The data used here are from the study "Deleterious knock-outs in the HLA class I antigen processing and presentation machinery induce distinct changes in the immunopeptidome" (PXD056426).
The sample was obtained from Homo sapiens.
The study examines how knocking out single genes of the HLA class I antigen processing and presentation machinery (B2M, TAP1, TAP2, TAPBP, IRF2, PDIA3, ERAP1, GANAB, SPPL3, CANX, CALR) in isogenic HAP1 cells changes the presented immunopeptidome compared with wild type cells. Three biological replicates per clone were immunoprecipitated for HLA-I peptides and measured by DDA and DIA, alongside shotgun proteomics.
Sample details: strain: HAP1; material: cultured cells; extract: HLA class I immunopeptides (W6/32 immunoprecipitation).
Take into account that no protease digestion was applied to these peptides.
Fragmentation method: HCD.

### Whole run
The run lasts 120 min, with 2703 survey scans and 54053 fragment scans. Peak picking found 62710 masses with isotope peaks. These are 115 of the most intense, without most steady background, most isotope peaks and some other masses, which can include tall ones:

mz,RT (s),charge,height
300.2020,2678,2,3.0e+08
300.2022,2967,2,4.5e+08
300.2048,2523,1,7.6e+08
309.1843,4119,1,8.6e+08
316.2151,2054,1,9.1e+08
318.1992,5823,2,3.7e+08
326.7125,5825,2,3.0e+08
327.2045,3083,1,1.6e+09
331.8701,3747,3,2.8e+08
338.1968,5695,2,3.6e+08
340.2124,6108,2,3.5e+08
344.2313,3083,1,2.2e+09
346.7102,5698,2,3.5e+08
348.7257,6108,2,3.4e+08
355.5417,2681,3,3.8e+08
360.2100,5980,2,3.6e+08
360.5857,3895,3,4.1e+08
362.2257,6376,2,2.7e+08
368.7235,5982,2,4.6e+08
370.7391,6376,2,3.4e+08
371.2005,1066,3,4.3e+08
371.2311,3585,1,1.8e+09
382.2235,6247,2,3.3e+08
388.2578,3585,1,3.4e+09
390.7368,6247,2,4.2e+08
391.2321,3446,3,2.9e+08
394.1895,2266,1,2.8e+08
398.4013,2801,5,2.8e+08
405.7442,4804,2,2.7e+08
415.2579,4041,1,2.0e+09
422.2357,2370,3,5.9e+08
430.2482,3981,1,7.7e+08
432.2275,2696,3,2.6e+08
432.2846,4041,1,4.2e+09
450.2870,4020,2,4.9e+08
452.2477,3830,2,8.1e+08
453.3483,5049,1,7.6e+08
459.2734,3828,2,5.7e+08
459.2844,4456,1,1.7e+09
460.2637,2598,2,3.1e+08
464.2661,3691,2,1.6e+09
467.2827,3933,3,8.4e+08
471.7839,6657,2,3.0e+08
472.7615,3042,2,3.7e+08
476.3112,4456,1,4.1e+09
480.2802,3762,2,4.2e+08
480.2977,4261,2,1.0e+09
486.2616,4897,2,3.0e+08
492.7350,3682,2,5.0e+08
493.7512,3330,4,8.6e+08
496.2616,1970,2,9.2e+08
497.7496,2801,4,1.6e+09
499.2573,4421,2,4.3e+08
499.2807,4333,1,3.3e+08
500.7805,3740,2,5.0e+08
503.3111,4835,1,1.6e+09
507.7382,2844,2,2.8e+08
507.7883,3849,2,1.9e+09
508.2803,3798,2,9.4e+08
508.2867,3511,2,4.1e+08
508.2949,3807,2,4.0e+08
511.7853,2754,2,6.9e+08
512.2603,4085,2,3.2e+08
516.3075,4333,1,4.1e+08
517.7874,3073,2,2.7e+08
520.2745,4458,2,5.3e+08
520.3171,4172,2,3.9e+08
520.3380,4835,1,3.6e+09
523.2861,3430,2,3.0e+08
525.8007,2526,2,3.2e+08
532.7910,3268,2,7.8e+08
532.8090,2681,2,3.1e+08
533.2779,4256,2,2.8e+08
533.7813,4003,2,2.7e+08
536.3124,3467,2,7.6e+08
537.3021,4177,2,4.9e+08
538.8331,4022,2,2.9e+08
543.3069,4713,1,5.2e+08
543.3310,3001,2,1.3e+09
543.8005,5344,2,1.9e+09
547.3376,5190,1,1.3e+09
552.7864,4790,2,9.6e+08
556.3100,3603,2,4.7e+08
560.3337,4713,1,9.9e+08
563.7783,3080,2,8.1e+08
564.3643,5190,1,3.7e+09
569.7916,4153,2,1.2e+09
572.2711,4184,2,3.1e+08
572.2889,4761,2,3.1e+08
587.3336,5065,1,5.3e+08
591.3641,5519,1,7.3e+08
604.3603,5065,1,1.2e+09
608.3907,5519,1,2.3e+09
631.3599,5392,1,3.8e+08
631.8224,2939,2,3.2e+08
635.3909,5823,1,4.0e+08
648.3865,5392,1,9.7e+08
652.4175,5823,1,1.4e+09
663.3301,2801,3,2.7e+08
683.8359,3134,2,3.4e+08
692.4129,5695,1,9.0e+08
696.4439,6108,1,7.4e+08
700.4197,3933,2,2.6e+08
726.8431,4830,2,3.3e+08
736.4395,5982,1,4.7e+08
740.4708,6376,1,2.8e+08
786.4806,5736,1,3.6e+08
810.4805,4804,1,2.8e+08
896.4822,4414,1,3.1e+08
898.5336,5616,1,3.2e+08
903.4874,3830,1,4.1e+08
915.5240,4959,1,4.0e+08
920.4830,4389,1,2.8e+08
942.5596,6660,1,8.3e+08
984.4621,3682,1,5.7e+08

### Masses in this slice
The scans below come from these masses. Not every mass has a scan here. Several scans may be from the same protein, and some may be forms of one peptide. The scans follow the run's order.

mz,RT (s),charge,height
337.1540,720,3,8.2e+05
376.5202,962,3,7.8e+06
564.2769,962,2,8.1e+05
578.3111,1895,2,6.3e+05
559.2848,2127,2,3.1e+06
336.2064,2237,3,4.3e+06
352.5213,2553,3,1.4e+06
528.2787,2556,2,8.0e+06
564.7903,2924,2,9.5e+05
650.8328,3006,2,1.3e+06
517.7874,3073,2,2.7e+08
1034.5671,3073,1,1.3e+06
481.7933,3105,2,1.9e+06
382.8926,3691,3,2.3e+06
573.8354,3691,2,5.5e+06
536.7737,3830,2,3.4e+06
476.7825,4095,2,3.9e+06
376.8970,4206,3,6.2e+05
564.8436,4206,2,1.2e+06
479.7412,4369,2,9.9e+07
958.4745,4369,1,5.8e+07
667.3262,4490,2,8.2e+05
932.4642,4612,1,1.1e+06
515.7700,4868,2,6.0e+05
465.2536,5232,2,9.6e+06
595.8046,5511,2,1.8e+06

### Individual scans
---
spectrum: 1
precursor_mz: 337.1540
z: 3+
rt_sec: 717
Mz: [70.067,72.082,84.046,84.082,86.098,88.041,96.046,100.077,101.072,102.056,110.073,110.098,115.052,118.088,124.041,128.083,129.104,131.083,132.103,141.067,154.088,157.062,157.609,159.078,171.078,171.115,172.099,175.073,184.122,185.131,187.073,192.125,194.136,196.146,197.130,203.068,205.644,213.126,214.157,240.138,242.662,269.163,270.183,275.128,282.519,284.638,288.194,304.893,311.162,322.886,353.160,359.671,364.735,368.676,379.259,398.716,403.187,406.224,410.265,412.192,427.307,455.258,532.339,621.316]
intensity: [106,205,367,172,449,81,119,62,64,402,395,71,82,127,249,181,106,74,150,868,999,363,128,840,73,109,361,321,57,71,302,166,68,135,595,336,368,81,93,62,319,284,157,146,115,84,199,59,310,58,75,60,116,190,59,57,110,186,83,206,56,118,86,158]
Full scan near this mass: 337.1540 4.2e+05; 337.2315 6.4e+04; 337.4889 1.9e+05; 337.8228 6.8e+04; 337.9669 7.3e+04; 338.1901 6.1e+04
Peak assignments: y1 at 132.103, y2 at 269.163, y3 at 406.224, y5 at 621.316, y5 2+ at 311.162, y6 2+ at 368.676, y7 2+ at 412.192, y7 3+ at 275.128, b2 at 187.073, y6-H2O 2+ at 359.671, y7-H2O 2+ at 403.187, a2 at 159.078, int. SQH at 353.160, imm E-H2O at 84.046, imm L/I at 86.098, imm D at 88.041, imm Q at 101.072, imm E at 102.056, imm H at 110.073
Best candidate: GESDSQHHL
Confidence: very high, 99%
Protein: Very large A-kinase anchor protein (CRYBG3, Q68DQ2)

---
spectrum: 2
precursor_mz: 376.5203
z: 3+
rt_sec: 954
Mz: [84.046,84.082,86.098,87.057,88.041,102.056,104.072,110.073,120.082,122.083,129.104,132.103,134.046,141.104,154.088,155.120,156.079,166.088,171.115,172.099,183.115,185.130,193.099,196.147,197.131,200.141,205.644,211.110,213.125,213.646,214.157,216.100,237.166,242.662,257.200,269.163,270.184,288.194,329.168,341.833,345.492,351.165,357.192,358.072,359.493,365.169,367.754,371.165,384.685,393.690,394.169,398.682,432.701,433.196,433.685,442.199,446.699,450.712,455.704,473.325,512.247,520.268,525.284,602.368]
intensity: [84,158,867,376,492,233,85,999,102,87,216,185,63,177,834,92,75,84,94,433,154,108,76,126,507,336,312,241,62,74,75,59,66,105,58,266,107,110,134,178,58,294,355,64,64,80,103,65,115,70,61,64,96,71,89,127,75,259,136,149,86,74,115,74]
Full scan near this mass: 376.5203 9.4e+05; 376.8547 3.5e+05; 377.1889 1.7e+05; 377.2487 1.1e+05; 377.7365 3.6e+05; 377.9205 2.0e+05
Peak assignments: y1 at 132.103, y2 at 269.163, y4 at 520.268, y5 2+ at 329.168, y6 2+ at 393.690, y7 2+ at 450.712, y6-H2O 2+ at 384.685, y7-NH3 2+ at 442.199, b2-NH3 at 211.110, a1 at 87.057, a2 at 200.141, imm E-H2O at 84.046, imm L/I at 86.098, imm E at 102.056, imm H at 110.073
Best candidate: NLNEHNHHL
Confidence: very high, 99%
Protein: C-terminal-binding protein 2 (CTBP2, P56545)
Likely co-fragmented peptide: REAPAEGKRL (3+), giving b3 at 357.192, y4 at 473.325, b5 at 525.284, y5 at 602.368

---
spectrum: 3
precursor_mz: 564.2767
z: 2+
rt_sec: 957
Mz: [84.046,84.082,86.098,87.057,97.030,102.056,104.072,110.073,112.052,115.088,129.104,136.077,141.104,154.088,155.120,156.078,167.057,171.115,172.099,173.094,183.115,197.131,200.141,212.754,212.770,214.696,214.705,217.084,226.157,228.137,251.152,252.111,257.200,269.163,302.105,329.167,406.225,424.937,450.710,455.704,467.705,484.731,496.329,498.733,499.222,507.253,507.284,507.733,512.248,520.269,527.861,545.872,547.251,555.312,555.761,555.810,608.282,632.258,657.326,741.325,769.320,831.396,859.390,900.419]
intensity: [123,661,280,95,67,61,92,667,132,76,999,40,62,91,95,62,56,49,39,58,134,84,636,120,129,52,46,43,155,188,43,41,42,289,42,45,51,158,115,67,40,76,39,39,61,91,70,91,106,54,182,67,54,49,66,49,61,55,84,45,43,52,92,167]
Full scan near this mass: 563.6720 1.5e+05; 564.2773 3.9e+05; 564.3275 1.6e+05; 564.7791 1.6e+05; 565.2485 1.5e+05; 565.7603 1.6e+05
Same neutral mass as scan 2, in a different charge state and at about the same time. Shared peaks include that scan's y2, y4, y5 2+ and y7 2+.
Peak assignments: y2 at 269.163, y3 at 406.225, y4 at 520.269, y5 at 657.326, y5 2+ at 329.167, y7 at 900.419, y7 2+ at 450.710, y8 2+ at 507.253, b2 at 228.137, b5 at 608.282, b7 at 859.390, b8 2+ at 498.733, y2-H2O at 251.152, a1 at 87.057, a2 at 200.141, a7 at 831.396, p-NH3 2+ at 555.761, imm E-H2O at 84.046, imm L/I at 86.098, imm E at 102.056, imm H at 110.073
Best candidate: NLNEHNHHL
Confidence: very high, 99%
Protein: C-terminal-binding protein 2 (CTBP2, P56545)

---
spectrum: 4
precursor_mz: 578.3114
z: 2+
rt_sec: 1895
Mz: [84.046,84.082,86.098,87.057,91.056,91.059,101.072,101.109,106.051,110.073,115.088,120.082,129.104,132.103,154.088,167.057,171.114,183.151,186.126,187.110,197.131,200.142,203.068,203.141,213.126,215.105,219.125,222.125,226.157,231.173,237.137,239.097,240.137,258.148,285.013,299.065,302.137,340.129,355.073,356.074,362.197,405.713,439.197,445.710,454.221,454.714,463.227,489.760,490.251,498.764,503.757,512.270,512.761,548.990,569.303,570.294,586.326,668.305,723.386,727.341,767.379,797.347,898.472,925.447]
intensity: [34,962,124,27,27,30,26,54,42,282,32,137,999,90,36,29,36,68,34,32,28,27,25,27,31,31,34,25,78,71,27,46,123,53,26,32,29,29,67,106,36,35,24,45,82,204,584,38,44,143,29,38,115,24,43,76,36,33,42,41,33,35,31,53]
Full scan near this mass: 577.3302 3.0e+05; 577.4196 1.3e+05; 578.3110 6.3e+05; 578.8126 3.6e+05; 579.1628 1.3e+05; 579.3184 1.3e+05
Peak assignments: y1 at 132.103, y2 at 231.173, y5 at 570.294, y8 at 898.472, b2 at 258.148, b5 at 586.326, b6 at 723.386, b6 2+ at 362.197, b7 2+ at 405.713, b8 at 925.447, b8 2+ at 463.227, b9 2+ at 512.761, b2-H2O at 240.137, b8-H2O 2+ at 454.221, b8-NH3 2+ at 454.714, b9-H2O 2+ at 503.757, a1 at 101.109, p-H2O 2+ at 569.303, int. SDV at 302.137, int. HSD at 340.129, int. HSDV at 439.197, imm E-H2O at 84.046, imm K-NH3 at 84.082, imm L/I at 86.098, imm Q at 101.072, imm H at 110.073
Best candidate: KETVQHSDVL
Confidence: very high, 99%
Protein: Pyrroline-5-carboxylate reductase 1, mitochondrial (PYCR1, P32322)

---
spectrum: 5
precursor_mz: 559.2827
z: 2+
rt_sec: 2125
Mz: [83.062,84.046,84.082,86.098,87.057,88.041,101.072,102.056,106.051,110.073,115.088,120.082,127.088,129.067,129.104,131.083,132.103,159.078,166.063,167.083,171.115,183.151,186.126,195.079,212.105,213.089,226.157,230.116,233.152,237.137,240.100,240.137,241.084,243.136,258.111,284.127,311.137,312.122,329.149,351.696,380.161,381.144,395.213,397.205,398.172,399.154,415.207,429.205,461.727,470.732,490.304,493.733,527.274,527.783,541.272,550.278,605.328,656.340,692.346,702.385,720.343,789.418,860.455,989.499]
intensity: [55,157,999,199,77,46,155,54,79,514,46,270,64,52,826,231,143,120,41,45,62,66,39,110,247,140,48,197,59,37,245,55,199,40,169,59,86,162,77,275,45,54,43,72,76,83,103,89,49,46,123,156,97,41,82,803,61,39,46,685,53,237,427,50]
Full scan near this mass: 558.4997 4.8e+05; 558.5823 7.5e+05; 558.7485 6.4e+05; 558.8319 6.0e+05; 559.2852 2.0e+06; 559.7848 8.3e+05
Peak assignments: y1 at 132.103, y2 at 233.152, y4 at 490.304, y5 at 605.328, y6 at 702.385, y6 2+ at 351.696, y7 at 789.418, y7 2+ at 395.213, y8 at 860.455, y9 at 989.499, b2 at 258.111, b3 at 329.149, b9 2+ at 493.733, b2-H2O at 240.100, b2-NH3 at 241.084, b3-H2O at 311.137, b3-NH3 at 312.122, b4-H2O at 398.172, b4-NH3 at 399.154, a1 at 101.072, a2 at 230.116, p-H2O 2+ at 550.278, int. AS-CO at 131.083, int. AS at 159.078, int. PD at 213.089, imm E-H2O at 84.046, imm L/I at 86.098, imm D at 88.041, imm E at 102.056
Best candidate: QEASPDRTTL
Confidence: very high, 99%
Protein: Rho guanine nucleotide exchange factor 10 (ARHGEF10, O15013)

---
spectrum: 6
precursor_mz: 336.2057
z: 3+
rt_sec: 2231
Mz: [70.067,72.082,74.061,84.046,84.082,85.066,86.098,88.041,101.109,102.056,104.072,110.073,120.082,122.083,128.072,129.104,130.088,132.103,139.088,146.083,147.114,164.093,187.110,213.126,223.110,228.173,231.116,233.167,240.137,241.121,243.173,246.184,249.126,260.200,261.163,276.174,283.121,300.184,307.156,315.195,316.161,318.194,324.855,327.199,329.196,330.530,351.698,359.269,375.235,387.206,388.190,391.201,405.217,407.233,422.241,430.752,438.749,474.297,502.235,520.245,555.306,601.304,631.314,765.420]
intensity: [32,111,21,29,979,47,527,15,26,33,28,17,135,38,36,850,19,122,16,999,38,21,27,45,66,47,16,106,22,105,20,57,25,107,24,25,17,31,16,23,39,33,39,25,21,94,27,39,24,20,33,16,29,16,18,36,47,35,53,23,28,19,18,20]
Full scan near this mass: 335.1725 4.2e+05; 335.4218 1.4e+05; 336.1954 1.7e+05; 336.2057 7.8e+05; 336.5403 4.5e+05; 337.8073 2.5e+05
Peak assignments: y1 at 132.103, y2 at 260.200, y3 at 359.269, y4 at 474.297, y6 2+ at 375.235, b3 at 405.217, y2-NH3 at 243.173, y7-H2O 2+ at 430.752, b2-H2O at 240.137, b2-NH3 at 241.121, b3-H2O at 387.206, b3-NH3 at 388.190, b5-NH3 at 631.314, b5-NH3 2+ at 316.161, a1 at 101.109, p-NH3 3+ at 330.530, int. FKD at 391.201, int. EFKD at 520.245, imm V at 72.082, imm E-H2O at 84.046, imm K-NH3 at 84.082, imm L/I at 86.098, imm D at 88.041, imm E at 102.056, imm F at 120.082
Best candidate: KEFKDVKL
Confidence: very high, 98%
Protein: DEP domain-containing mTOR-interacting protein (DEPTOR, Q8TB45)

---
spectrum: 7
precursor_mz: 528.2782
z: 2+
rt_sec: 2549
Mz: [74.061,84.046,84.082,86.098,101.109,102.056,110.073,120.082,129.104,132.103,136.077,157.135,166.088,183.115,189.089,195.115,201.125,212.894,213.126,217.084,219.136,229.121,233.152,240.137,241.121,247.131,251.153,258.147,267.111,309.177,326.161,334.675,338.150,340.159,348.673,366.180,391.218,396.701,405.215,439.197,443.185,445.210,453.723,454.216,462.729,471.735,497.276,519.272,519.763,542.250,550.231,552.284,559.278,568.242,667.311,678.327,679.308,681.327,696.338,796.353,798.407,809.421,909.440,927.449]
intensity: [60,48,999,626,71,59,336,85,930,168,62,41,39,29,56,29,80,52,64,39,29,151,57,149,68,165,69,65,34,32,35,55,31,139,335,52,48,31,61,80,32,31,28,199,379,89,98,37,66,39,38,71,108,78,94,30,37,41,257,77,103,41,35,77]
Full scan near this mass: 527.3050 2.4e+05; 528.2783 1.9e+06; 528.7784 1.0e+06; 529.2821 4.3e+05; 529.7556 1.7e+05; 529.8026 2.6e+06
Peak assignments: y1 at 132.103, y2 at 247.131, y4 at 497.276, y7 at 798.407, y8 at 927.449, b2 at 258.147, b5 at 559.278, b6 at 696.338, b6 2+ at 348.673, b7 at 809.421, b7 2+ at 405.215, b8 2+ at 462.729, y2-H2O at 229.121, y8-H2O at 909.440, b2-H2O at 240.137, b2-NH3 at 241.121, b5-NH3 at 542.250, b6-H2O at 678.327, b6-NH3 at 679.308, b6-NH3 2+ at 340.159, b7-NH3 2+ at 396.701, b8-H2O 2+ at 453.723, b8-NH3 2+ at 454.216, a1 at 101.109, p-H2O 2+ at 519.272, p-NH3 2+ at 519.763, int. HL at 251.153, int. EH at 267.111, int. AEH at 338.150, int. HLD at 366.180, int. TAEH at 439.197, imm T at 74.061, imm E-H2O at 84.046, imm K-NH3 at 84.082, imm L/I at 86.098, imm E at 102.056, imm H at 110.073
Best candidate: KETAEHLDL
Confidence: very high, 99%
Protein: Liprin-beta-1 (PPFIBP1, Q86W92)

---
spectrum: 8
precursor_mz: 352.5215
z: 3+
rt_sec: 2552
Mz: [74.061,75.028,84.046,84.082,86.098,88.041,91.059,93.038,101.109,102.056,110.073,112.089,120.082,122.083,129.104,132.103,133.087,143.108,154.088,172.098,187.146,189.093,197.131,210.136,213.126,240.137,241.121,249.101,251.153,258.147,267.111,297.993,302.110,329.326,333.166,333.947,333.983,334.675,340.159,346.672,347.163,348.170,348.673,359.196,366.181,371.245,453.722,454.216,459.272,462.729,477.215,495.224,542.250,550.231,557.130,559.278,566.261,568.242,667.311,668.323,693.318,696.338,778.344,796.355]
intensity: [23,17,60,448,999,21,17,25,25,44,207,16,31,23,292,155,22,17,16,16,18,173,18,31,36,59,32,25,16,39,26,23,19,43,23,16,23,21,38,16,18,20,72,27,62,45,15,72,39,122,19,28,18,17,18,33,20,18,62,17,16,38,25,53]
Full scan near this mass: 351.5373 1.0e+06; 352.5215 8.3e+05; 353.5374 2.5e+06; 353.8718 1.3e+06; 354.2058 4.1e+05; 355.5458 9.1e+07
The same neutral mass as scan 7, in a different charge state and at about the same time. Recurring here: scan 7's b2, b5, b6, b6 2+, b8 2+ and y1.
Peak assignments: y1 at 132.103, b2 at 258.147, b3 at 359.196, b5 at 559.278, b6 at 696.338, b6 2+ at 348.673, b8 2+ at 462.729, b2-H2O at 240.137, b2-NH3 at 241.121, b5-NH3 at 542.250, b6-NH3 2+ at 340.159, b8-H2O 2+ at 453.722, b8-NH3 2+ at 454.216, a1 at 101.109, int. EH-H2O at 249.101, int. HL at 251.153, int. EH at 267.111, int. HLD at 366.181, int. EHLD at 495.224, imm T at 74.061, imm E-H2O at 84.046, imm K-NH3 at 84.082, imm L/I at 86.098, imm D at 88.041, imm E at 102.056, imm H at 110.073
Best candidate: KETAEHLDL
Confidence: very high, 99%
Protein: Liprin-beta-1 (PPFIBP1, Q86W92)

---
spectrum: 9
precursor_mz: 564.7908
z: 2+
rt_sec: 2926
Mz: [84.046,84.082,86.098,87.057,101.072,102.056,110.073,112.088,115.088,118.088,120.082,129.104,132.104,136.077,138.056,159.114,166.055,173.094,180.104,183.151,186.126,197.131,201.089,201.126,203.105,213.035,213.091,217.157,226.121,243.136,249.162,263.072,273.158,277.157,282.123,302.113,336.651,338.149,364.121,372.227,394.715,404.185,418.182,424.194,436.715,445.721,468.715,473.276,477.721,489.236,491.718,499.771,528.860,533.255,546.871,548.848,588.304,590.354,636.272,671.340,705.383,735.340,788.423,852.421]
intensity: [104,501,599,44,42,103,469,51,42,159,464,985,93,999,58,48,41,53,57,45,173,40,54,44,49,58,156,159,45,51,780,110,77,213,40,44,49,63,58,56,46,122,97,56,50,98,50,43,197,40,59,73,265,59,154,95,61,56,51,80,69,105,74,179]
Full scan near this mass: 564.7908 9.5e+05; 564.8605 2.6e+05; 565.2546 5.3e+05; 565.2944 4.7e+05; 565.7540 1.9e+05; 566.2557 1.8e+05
Peak assignments: y1 at 118.088, y2 at 217.157, y6 at 590.354, y7 at 705.383, y8 at 852.421, b2 at 277.157, b3 at 424.194, y8-CH4SO at 788.423, a2 at 249.162, int. SGK at 273.158, int. M[+15.9949]DT at 364.121, int. SGKV at 372.227, imm K-NH3 at 84.082, imm L/I at 86.098, imm Y at 136.077
Best candidate: YLM[+15.9949]DTSGKVV
Confidence: very high, 99%
Protein: Replication protein A 70 kDa DNA-binding subunit (RPA1, P27694)

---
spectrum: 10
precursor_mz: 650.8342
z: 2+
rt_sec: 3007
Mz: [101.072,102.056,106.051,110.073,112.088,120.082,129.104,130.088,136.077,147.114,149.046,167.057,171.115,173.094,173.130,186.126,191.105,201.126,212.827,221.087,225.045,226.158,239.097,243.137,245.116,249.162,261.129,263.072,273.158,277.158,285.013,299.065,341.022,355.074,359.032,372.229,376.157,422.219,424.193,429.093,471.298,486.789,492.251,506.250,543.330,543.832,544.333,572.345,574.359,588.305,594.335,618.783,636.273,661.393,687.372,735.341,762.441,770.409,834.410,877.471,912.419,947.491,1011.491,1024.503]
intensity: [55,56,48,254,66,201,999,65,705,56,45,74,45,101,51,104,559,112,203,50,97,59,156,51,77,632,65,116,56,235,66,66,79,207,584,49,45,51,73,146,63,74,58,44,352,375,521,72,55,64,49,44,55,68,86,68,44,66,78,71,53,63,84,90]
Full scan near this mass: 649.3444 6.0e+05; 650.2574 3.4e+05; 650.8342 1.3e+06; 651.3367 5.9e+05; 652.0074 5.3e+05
Against scan 9, the neutral mass is about 172.09 Da heavier. The peaks in common include scan 9's b2 and b3. Shifted by that mass: scan 9's y6 to 762.441 (y8 here), y7 to 877.471 (y9 here), y8 to 1024.503 (y10 here).
Peak assignments: y2 at 191.105, y6 at 574.359, y7 at 661.393, y8 at 762.441, y9 at 877.471, y10 at 1024.503, b2 at 277.158, b3 at 424.193, b8 at 912.419, b9 at 1011.491, b9 2+ at 506.250, y2-H2O at 173.094, b9-CH4SO at 947.491, a2 at 249.162, int. SGK at 273.158, int. SGKV at 372.229, int. LM[+15.9949]D at 376.157, imm Y at 136.077
Best candidate: YLM[+15.9949]DTSGKVVTA
Confidence: very high, 99%
Protein: Replication protein A 70 kDa DNA-binding subunit (RPA1, P27694)

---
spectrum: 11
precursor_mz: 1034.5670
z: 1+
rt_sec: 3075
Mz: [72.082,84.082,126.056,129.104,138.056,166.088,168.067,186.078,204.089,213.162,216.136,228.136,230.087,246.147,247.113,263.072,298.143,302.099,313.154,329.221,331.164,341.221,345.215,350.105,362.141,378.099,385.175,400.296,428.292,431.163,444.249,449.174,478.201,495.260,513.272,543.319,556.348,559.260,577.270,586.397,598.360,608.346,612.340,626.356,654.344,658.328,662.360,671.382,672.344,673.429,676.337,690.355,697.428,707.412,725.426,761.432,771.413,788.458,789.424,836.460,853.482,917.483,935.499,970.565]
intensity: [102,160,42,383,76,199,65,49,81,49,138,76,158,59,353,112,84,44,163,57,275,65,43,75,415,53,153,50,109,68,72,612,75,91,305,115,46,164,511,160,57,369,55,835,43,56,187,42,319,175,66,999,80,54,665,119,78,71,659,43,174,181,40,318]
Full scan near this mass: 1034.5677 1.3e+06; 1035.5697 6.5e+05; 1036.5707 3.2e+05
Peak assignments: y2 at 246.147, y3 at 345.215, y5 at 586.397, y6 at 673.429, y7 at 788.458, y8 at 935.499, b2 at 247.113, b3 at 362.141, b4 at 449.174, b5 at 577.270, b6 at 690.355, b7 at 789.424, b8 at 917.483, y2-H2O at 228.136, b3-CH4SO at 298.143, b4-CH4SO at 385.175, b4-H2O at 431.163, b5-CH4SO at 513.272, b5-H2O at 559.260, b6-CH4SO at 626.356, b6-H2O at 672.344, b7-CH4SO at 725.426, b7-H2O at 771.413, b8-CH4SO at 853.482, a6 at 662.360, a7 at 761.432, p-CH4SO at 970.565, int. IV at 213.162, int. SK at 216.136, int. M[+15.9949]D at 263.072, int. DSK-H2O at 313.154, int. SKI at 329.221, int. DSK at 331.164, int. IVQ at 341.221, int. M[+15.9949]DS at 350.105, int. SKIV at 428.292, int. DSKI at 444.249, int. M[+15.9949]DSK at 478.201, imm V at 72.082, imm K-NH3 at 84.082
Best candidate: VM[+15.9949]DSKIVQV
Confidence: very high, 99%
Protein: Importin subunit alpha-5 (KPNA1, P52294) (or a close relative)

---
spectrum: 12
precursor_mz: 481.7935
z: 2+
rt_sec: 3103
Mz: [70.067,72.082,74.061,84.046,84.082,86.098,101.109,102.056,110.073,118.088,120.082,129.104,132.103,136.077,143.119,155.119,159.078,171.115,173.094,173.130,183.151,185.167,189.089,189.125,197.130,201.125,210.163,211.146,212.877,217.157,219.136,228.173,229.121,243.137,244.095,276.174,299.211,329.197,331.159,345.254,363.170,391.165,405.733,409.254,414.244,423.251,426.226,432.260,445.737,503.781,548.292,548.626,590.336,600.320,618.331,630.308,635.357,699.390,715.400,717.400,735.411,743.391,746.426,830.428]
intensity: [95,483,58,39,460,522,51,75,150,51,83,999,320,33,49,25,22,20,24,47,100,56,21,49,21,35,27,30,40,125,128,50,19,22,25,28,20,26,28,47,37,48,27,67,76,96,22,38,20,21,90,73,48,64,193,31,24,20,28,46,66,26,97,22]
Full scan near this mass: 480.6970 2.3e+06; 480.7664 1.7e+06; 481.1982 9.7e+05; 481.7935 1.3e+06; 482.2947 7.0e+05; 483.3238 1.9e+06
Peak assignments: y1 at 118.088, y2 at 217.157, y3 at 345.254, y7 at 735.411, b2 at 228.173, b3 at 299.211, b6 at 618.331, b7 at 746.426, b8 2+ at 423.251, y7-H2O at 717.400, b2-H2O at 210.163, b2-NH3 at 211.146, b6-H2O at 600.320, a1 at 101.109, a6 at 590.336, int. ADG at 244.095, int. ADGF at 391.165, int. GFKV at 432.260, imm V at 72.082, imm K-NH3 at 84.082, imm F at 120.082
Best candidate: KVADGFKVV
Confidence: very high, 99%
Protein: GMP synthase [glutamine-hydrolyzing] (GMPS, P49915)

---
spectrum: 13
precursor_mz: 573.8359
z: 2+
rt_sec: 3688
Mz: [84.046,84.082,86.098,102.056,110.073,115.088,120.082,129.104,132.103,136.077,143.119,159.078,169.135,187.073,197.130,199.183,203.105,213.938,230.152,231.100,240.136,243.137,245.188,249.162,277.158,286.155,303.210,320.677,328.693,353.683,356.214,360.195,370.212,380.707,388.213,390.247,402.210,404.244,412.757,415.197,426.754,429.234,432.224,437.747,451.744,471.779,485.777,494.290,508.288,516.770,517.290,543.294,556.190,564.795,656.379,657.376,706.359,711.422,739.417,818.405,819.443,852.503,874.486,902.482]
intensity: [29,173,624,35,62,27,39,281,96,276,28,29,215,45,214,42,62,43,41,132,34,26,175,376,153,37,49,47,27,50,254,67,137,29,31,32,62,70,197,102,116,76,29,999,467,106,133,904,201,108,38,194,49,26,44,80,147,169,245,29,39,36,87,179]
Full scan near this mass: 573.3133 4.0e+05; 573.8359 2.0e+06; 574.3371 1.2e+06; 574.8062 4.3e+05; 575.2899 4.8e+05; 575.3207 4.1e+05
Peak assignments: y1 at 132.103, y2 at 245.188, b2 at 286.155, b3 at 415.197, b4 at 543.294, b5 2+ at 320.677, b6 at 739.417, b6 2+ at 370.212, b7 at 902.482, b7 2+ at 451.744, b8 2+ at 508.288, y3-H2O at 390.247, a6 at 711.422, a7 at 874.486, int. PVY at 360.195, imm E-H2O at 84.046, imm K-NH3 at 84.082, imm L/I at 86.098, imm E at 102.056, imm Y at 136.077
Best candidate: REEKPVYIL
Confidence: very high, 99%
Protein: Cadherin-6 (CDH6, P55285)

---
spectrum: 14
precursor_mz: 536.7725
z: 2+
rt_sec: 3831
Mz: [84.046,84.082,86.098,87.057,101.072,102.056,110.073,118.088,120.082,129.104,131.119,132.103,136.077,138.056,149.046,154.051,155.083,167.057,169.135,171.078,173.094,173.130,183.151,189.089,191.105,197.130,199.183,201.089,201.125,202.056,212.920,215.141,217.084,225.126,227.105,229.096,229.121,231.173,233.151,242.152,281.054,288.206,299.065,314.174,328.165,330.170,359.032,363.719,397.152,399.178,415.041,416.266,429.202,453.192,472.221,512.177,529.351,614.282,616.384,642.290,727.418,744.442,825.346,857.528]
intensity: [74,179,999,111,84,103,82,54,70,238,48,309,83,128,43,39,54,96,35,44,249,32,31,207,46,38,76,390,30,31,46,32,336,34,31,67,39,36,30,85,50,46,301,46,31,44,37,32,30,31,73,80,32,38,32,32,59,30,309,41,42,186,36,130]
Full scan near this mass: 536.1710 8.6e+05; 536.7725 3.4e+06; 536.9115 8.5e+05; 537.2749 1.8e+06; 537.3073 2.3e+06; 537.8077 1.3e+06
Peak assignments: y1 at 132.103, y2 at 231.173, b2 at 201.089, b3 at 314.174, b4 at 429.202, b6 at 614.282, b8-NH3 at 825.346, a2 at 173.094, int. NNV at 328.165, imm E-H2O at 84.046, imm L/I at 86.098, imm N at 87.057, imm Q at 101.072, imm E at 102.056
Best candidate: AEIDGQNNVL
Confidence: very high, 99%
Protein: Very large A-kinase anchor protein (CRYBG3, Q68DQ2)

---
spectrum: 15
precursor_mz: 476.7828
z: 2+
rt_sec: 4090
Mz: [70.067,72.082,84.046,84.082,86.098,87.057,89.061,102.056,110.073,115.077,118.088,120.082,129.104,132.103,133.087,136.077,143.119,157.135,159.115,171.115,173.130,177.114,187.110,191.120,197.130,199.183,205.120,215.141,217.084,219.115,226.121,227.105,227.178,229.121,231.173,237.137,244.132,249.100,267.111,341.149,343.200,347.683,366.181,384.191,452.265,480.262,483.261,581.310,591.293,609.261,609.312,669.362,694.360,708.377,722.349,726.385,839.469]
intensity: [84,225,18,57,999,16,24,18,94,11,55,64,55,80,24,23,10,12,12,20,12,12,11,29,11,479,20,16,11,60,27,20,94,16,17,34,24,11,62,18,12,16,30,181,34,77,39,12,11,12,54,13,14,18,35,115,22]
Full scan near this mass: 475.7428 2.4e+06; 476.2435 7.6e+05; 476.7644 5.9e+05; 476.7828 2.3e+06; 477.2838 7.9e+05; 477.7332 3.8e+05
Peak assignments: y1 at 118.088, y3 at 384.191, y4 at 483.261, y6 at 669.362, y7 at 726.385, y8 at 839.469, b2 at 227.178, y2-H2O at 229.121, y3-H2O at 366.181, y7-H2O at 708.377, a2 at 199.183, int. LG-CO at 143.119, int. SV-CO at 159.115, int. LG at 171.115, int. SV at 187.110, int. GSV-H2O at 226.121, int. VH at 237.137, int. GSV at 244.132, int. HE-H2O at 249.100, int. HE at 267.111, int. GSVV at 343.200, imm V at 72.082, imm E-H2O at 84.046, imm L/I at 86.098, imm E at 102.056, imm H at 110.073
Best candidate: LLGSVVHEV
Confidence: very high, 99%
Protein: Transport and Golgi organization protein 6 homolog (TANGO6, Q9C0B7)

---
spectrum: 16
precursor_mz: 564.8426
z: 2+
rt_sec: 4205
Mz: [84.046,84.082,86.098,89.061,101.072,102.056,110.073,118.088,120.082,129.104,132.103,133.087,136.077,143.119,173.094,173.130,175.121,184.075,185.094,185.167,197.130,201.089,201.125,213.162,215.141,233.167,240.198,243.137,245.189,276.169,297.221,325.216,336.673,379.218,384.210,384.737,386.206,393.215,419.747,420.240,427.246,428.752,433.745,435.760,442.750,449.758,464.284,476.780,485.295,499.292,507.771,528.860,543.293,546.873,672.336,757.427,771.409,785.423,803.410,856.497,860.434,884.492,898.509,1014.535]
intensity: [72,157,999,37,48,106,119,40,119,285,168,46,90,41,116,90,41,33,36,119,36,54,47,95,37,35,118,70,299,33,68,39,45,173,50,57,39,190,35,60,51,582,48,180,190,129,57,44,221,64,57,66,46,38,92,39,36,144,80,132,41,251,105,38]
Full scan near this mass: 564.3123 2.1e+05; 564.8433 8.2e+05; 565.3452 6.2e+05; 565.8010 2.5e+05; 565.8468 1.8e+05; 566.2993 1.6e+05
Peak assignments: y1 at 132.103, y2 at 245.189, b4 at 543.293, b5 at 672.336, b5 2+ at 336.673, b6 at 785.423, b6 2+ at 393.215, b7 at 884.492, b7 2+ at 442.750, b8 2+ at 499.292, b6-H2O 2+ at 384.210, b7-H2O 2+ at 433.745, a6 at 757.427, a7 at 856.497, imm E-H2O at 84.046, imm K-NH3 at 84.082, imm L/I at 86.098, imm E at 102.056
Best candidate: REKEELVLL
Confidence: very high, 99%
Protein: E3 ubiquitin-protein ligase rififylin (RFFL, Q8WZ73)

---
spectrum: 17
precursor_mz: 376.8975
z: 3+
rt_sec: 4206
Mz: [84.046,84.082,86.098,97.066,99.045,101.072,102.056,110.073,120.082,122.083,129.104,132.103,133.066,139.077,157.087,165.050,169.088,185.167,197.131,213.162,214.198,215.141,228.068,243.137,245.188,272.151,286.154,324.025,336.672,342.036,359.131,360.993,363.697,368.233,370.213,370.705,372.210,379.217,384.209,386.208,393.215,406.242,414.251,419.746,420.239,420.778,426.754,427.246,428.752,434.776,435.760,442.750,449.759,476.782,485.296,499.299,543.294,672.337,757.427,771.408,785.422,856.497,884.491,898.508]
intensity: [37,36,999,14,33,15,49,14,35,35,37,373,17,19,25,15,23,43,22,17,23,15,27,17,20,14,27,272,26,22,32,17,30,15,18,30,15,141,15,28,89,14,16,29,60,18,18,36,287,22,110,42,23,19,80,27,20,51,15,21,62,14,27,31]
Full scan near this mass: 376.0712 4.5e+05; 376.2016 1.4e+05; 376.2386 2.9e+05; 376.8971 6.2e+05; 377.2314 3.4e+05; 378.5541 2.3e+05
Same neutral mass as scan 16, in a different charge state and at about the same time. The peaks in common include scan 16's b5, b5 2+, b6, b6 2+, b7, b7 2+, y1 and y2.
Peak assignments: y1 at 132.103, y2 at 245.188, b2 at 286.154, b3 at 414.251, b4 at 543.294, b4 2+ at 272.151, b5 at 672.337, b5 2+ at 336.672, b6 at 785.422, b6 2+ at 393.215, b7 at 884.491, b7 2+ at 442.750, b6-H2O 2+ at 384.209, a6 at 757.427, a7 at 856.497, int. LV-CO at 185.167, int. LV at 213.162, int. EL-CO at 215.141, int. EL at 243.137, imm E-H2O at 84.046, imm K-NH3 at 84.082, imm L/I at 86.098, imm E at 102.056
Best candidate: REKEELVLL
Confidence: very high, 99%
Protein: E3 ubiquitin-protein ligase rififylin (RFFL, Q8WZ73)

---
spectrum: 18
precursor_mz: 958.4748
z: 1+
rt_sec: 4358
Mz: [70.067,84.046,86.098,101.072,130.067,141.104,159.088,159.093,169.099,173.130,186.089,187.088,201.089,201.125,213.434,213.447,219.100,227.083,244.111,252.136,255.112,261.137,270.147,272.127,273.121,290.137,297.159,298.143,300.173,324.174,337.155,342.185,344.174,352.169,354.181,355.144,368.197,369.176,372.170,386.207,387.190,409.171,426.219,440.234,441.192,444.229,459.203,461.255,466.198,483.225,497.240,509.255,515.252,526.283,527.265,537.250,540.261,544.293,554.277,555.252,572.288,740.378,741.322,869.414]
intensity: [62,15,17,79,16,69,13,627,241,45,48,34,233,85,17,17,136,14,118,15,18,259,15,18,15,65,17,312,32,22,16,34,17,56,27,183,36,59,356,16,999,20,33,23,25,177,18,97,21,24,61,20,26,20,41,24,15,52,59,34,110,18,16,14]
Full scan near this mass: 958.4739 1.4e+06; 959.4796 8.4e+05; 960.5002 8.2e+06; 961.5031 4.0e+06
Peak assignments: y2 at 219.100, y3 at 290.137, y4 at 387.190, y5 at 515.252, b2 at 201.125, b4 at 444.229, b5 at 572.288, b7 at 740.378, y2-H2O at 201.089, y3-H2O at 272.127, y4-H2O at 369.176, y5-H2O at 497.240, y7-NH3 at 741.322, b4-H2O at 426.219, b5-H2O at 554.277, a2 at 173.130, a5 at 544.293, int. PA-CO at 141.104, int. PA at 169.099, int. GQ at 186.089, int. WG at 244.111, int. QPA at 297.159, int. PAE at 298.143, int. LW at 300.173, int. GQPA at 354.181, int. WGQ at 372.170, imm P at 70.067, imm E-H2O at 84.046, imm L/I at 86.098, imm Q at 101.072, imm W at 159.093
Best candidate: SLWGQPAEA
Confidence: high, 95%
Protein: Collagen alpha-5(IV) chain (COL4A5, P29400)

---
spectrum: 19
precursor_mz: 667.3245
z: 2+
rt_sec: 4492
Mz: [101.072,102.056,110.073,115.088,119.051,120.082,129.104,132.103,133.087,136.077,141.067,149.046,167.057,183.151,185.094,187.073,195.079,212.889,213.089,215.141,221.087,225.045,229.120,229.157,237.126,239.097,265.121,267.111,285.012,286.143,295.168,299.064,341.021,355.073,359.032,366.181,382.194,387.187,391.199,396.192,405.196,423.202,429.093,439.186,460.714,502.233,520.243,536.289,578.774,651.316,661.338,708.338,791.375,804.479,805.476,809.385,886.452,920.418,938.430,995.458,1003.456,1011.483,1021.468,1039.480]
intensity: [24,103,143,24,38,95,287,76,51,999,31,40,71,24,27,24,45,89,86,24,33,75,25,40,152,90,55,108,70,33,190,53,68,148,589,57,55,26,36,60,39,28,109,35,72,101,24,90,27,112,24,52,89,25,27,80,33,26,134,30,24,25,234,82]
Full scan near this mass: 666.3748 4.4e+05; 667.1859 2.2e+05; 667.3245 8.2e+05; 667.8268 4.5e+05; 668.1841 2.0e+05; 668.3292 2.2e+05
Peak assignments: y1 at 132.103, y2 at 295.168, b2 at 267.111, b3 at 366.181, b4 at 423.202, b5 at 536.289, b6 at 651.316, b7 at 708.338, b8 at 809.385, b8 2+ at 405.196, b9 at 938.430, b10 at 1039.480, b10 2+ at 520.243, b8-H2O at 791.375, b8-H2O 2+ at 396.192, b9-H2O at 920.418, b9-H2O 2+ at 460.714, b10-H2O at 1021.468, a10 at 1011.483, int. EV at 229.120, int. TY-CO at 237.126, int. TY at 265.121, int. EVG at 286.143, int. LDGT at 387.187, imm E at 102.056, imm H at 110.073, imm Y at 136.077
Best candidate: HEVGLDGTETYL
Confidence: very high, 99%
Protein: Mediator of RNA polymerase II transcription subunit 17 (MED17, Q9NVC6)

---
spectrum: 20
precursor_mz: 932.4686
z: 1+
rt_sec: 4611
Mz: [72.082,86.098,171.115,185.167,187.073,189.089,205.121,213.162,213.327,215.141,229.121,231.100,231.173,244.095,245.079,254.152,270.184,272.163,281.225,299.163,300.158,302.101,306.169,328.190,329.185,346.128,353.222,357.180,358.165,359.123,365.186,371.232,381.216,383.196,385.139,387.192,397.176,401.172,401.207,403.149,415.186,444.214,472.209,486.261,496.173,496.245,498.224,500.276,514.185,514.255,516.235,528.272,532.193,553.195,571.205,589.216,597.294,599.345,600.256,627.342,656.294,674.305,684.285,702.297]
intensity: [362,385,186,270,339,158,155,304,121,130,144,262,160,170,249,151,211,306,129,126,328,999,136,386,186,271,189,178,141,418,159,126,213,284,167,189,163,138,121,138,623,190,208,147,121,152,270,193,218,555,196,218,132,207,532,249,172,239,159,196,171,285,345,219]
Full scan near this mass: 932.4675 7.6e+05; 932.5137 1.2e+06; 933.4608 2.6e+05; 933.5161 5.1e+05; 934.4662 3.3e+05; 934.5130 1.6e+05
Peak assignments: y2 at 231.173, b2 at 231.100, b3 at 346.128, b4 at 403.149, b5 at 532.193, b6 at 589.216, b7 at 702.297, y2-H2O at 213.162, b4-H2O at 385.139, b5-H2O at 514.185, b6-H2O at 571.205, b7-H2O at 684.285, a7 at 674.305, int. GEG at 244.095, int. GIV at 270.184, int. EGI at 300.158, int. EDG at 302.101, int. GEGI at 357.180, int. DGEG at 359.123, imm V at 72.082, imm L/I at 86.098
Best candidate: TEDGEGIVI
Confidence: moderate, 75%
Protein: Forkhead box protein K2 (FOXK2, Q01167), if the peptide is right

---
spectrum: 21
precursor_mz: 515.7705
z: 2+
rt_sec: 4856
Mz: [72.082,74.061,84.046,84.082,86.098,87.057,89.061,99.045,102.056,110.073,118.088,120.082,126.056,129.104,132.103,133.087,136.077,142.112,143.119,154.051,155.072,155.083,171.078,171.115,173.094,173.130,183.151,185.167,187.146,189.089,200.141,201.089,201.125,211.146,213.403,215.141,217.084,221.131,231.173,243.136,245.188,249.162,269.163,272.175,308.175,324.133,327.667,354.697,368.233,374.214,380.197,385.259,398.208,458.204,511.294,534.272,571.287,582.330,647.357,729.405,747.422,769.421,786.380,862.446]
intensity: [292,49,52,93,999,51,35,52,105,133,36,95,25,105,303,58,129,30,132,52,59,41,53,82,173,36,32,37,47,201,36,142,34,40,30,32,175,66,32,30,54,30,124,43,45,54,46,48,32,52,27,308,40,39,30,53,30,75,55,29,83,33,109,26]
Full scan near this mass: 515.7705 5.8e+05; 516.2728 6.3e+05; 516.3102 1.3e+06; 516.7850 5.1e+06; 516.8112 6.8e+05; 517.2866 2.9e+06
Peak assignments: y1 at 132.103, y2 at 269.163, y3 at 398.208, y4 at 511.294, y5 at 582.330, y6 at 729.405, b2 at 201.089, y3-H2O at 380.197, a2 at 173.094, imm T at 74.061, imm E-H2O at 84.046, imm L/I at 86.098, imm E at 102.056, imm H at 110.073, imm F at 120.082
Best candidate: AETFALEHL
Confidence: very high, 99%
Protein: DNA polymerase epsilon catalytic subunit A (POLE, Q07864)

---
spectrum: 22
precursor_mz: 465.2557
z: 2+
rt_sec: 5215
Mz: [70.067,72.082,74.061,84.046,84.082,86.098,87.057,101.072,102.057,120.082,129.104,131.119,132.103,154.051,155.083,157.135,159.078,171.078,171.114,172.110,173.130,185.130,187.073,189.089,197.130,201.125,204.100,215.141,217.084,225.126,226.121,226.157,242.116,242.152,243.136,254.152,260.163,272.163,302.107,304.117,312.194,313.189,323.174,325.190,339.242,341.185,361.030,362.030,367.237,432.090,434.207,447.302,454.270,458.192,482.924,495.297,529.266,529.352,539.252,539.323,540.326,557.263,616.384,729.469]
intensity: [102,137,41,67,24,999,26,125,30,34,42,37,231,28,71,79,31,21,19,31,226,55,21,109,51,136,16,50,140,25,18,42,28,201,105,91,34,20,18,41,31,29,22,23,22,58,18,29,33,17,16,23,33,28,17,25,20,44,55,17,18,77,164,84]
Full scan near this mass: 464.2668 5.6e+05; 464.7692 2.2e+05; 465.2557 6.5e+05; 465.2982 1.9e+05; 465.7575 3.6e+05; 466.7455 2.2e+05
Peak assignments: y1 at 132.103, y2 at 260.163, b2 at 217.084, b3 at 304.117, b5 at 458.192, b6 at 557.263, y2-H2O at 242.152, y2-NH3 at 243.136, b6-H2O at 539.252, a2 at 189.089, a6 at 529.266, int. PG at 155.083, int. SPG at 242.116, int. PGV at 254.152, int. SPGV at 341.185, int. PGVL at 367.237, int. PGVLQ at 495.297, imm P at 70.067, imm V at 72.082, imm E-H2O at 84.046, imm L/I at 86.098, imm Q at 101.072, imm E at 102.057
Best candidate: SESPGVLQL
Confidence: very high, 99%
Protein: Golgin-45 (BLZF1, Q9H2G9)

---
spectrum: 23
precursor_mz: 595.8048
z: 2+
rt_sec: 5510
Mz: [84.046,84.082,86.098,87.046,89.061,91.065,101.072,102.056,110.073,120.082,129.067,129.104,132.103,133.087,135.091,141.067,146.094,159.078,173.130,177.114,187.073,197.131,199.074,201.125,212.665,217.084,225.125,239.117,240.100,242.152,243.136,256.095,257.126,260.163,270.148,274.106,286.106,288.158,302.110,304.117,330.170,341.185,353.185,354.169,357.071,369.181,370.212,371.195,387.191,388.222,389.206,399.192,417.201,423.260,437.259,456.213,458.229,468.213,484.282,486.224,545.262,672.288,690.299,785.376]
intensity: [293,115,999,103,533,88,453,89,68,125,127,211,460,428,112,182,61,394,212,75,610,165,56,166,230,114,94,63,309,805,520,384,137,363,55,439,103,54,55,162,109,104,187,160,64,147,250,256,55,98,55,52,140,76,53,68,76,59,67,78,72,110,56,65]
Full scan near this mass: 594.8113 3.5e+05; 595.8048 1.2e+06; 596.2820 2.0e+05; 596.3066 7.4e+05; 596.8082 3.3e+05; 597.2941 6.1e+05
Peak assignments: y1 at 132.103, y2 at 260.163, y3 at 388.222, b2 at 187.073, b3 at 274.106, b4 at 387.191, b7 at 690.299, y2-H2O at 242.152, y2-NH3 at 243.136, y3-H2O at 370.212, y3-NH3 at 371.195, y4-NH3 at 484.282, b3-H2O at 256.095, b4-H2O at 369.181, b5-H2O at 456.213, b7-H2O at 672.288, b8-H2O at 785.376, a2 at 159.078, int. SL-CO at 173.130, int. ES-H2O at 199.074, int. SL at 201.125, int. ES at 217.084, int. QQ at 257.126, int. SLS-H2O at 270.148, int. SSE-H2O at 286.106, int. SLS at 288.158, int. SSE at 304.117, int. ESL at 330.170, int. ESLS at 417.201, int. SELQ at 458.229, imm E-H2O at 84.046, imm L/I at 86.098, imm Q at 101.072, imm E at 102.056
Best candidate: GESLSSELQQL
Confidence: very high, 99%
Protein: COMM domain-containing protein 4 (COMMD4, Q9H0A8)

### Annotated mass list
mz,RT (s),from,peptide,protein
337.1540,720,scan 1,GESDSQHHL,CRYBG3
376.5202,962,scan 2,NLNEHNHHL,CTBP2
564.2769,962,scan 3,NLNEHNHHL,CTBP2
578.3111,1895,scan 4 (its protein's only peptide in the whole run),KETVQHSDVL,PYCR1 (rests on one peptide)
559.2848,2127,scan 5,QEASPDRTTL,ARHGEF10
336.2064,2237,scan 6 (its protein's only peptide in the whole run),KEFKDVKL,DEPTOR (rests on one peptide)
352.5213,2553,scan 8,KETAEHLDL,PPFIBP1
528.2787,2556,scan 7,KETAEHLDL,PPFIBP1
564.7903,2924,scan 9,YLM[+15.9949]DTSGKVV,RPA1
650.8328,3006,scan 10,YLM[+15.9949]DTSGKVVTA,RPA1
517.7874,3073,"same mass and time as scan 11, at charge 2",VM[+15.9949]DSKIVQV,KPNA1 (or a close relative)
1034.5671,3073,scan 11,VM[+15.9949]DSKIVQV,KPNA1 (or a close relative)
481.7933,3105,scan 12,KVADGFKVV,GMPS
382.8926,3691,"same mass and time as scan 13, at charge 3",REEKPVYIL,CDH6
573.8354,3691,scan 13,REEKPVYIL,CDH6
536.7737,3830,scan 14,AEIDGQNNVL,CRYBG3
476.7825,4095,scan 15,LLGSVVHEV,TANGO6
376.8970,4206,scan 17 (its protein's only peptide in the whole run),REKEELVLL,RFFL (rests on one peptide)
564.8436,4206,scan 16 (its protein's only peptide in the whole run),REKEELVLL,RFFL (rests on one peptide)
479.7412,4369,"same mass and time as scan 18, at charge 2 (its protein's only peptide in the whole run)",SLWGQPAEA,COL4A5 (rests on one peptide)
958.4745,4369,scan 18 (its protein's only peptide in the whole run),SLWGQPAEA,COL4A5 (rests on one peptide)
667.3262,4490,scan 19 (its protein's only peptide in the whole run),HEVGLDGTETYL,MED17 (rests on one peptide)
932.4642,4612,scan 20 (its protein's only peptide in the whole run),TEDGEGIVI (uncertain),"FOXK2, if the peptide is right (rests on one peptide)"
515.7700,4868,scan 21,AETFALEHL,POLE
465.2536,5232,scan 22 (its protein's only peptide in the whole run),SESPGVLQL,BLZF1 (rests on one peptide)
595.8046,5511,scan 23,GESLSSELQQL,COMMD4

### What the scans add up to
- Scans 1 and 14: 2 peptides of Very large A-kinase anchor protein (CRYBG3, Q68DQ2). These scans cover residues 358-366 and 816-825 of its 2970 residues.
- Scans 9 and 10: 2 peptides of Replication protein A 70 kDa DNA-binding subunit (RPA1, P27694). These scans cover residues 347-358 of its 616 residues.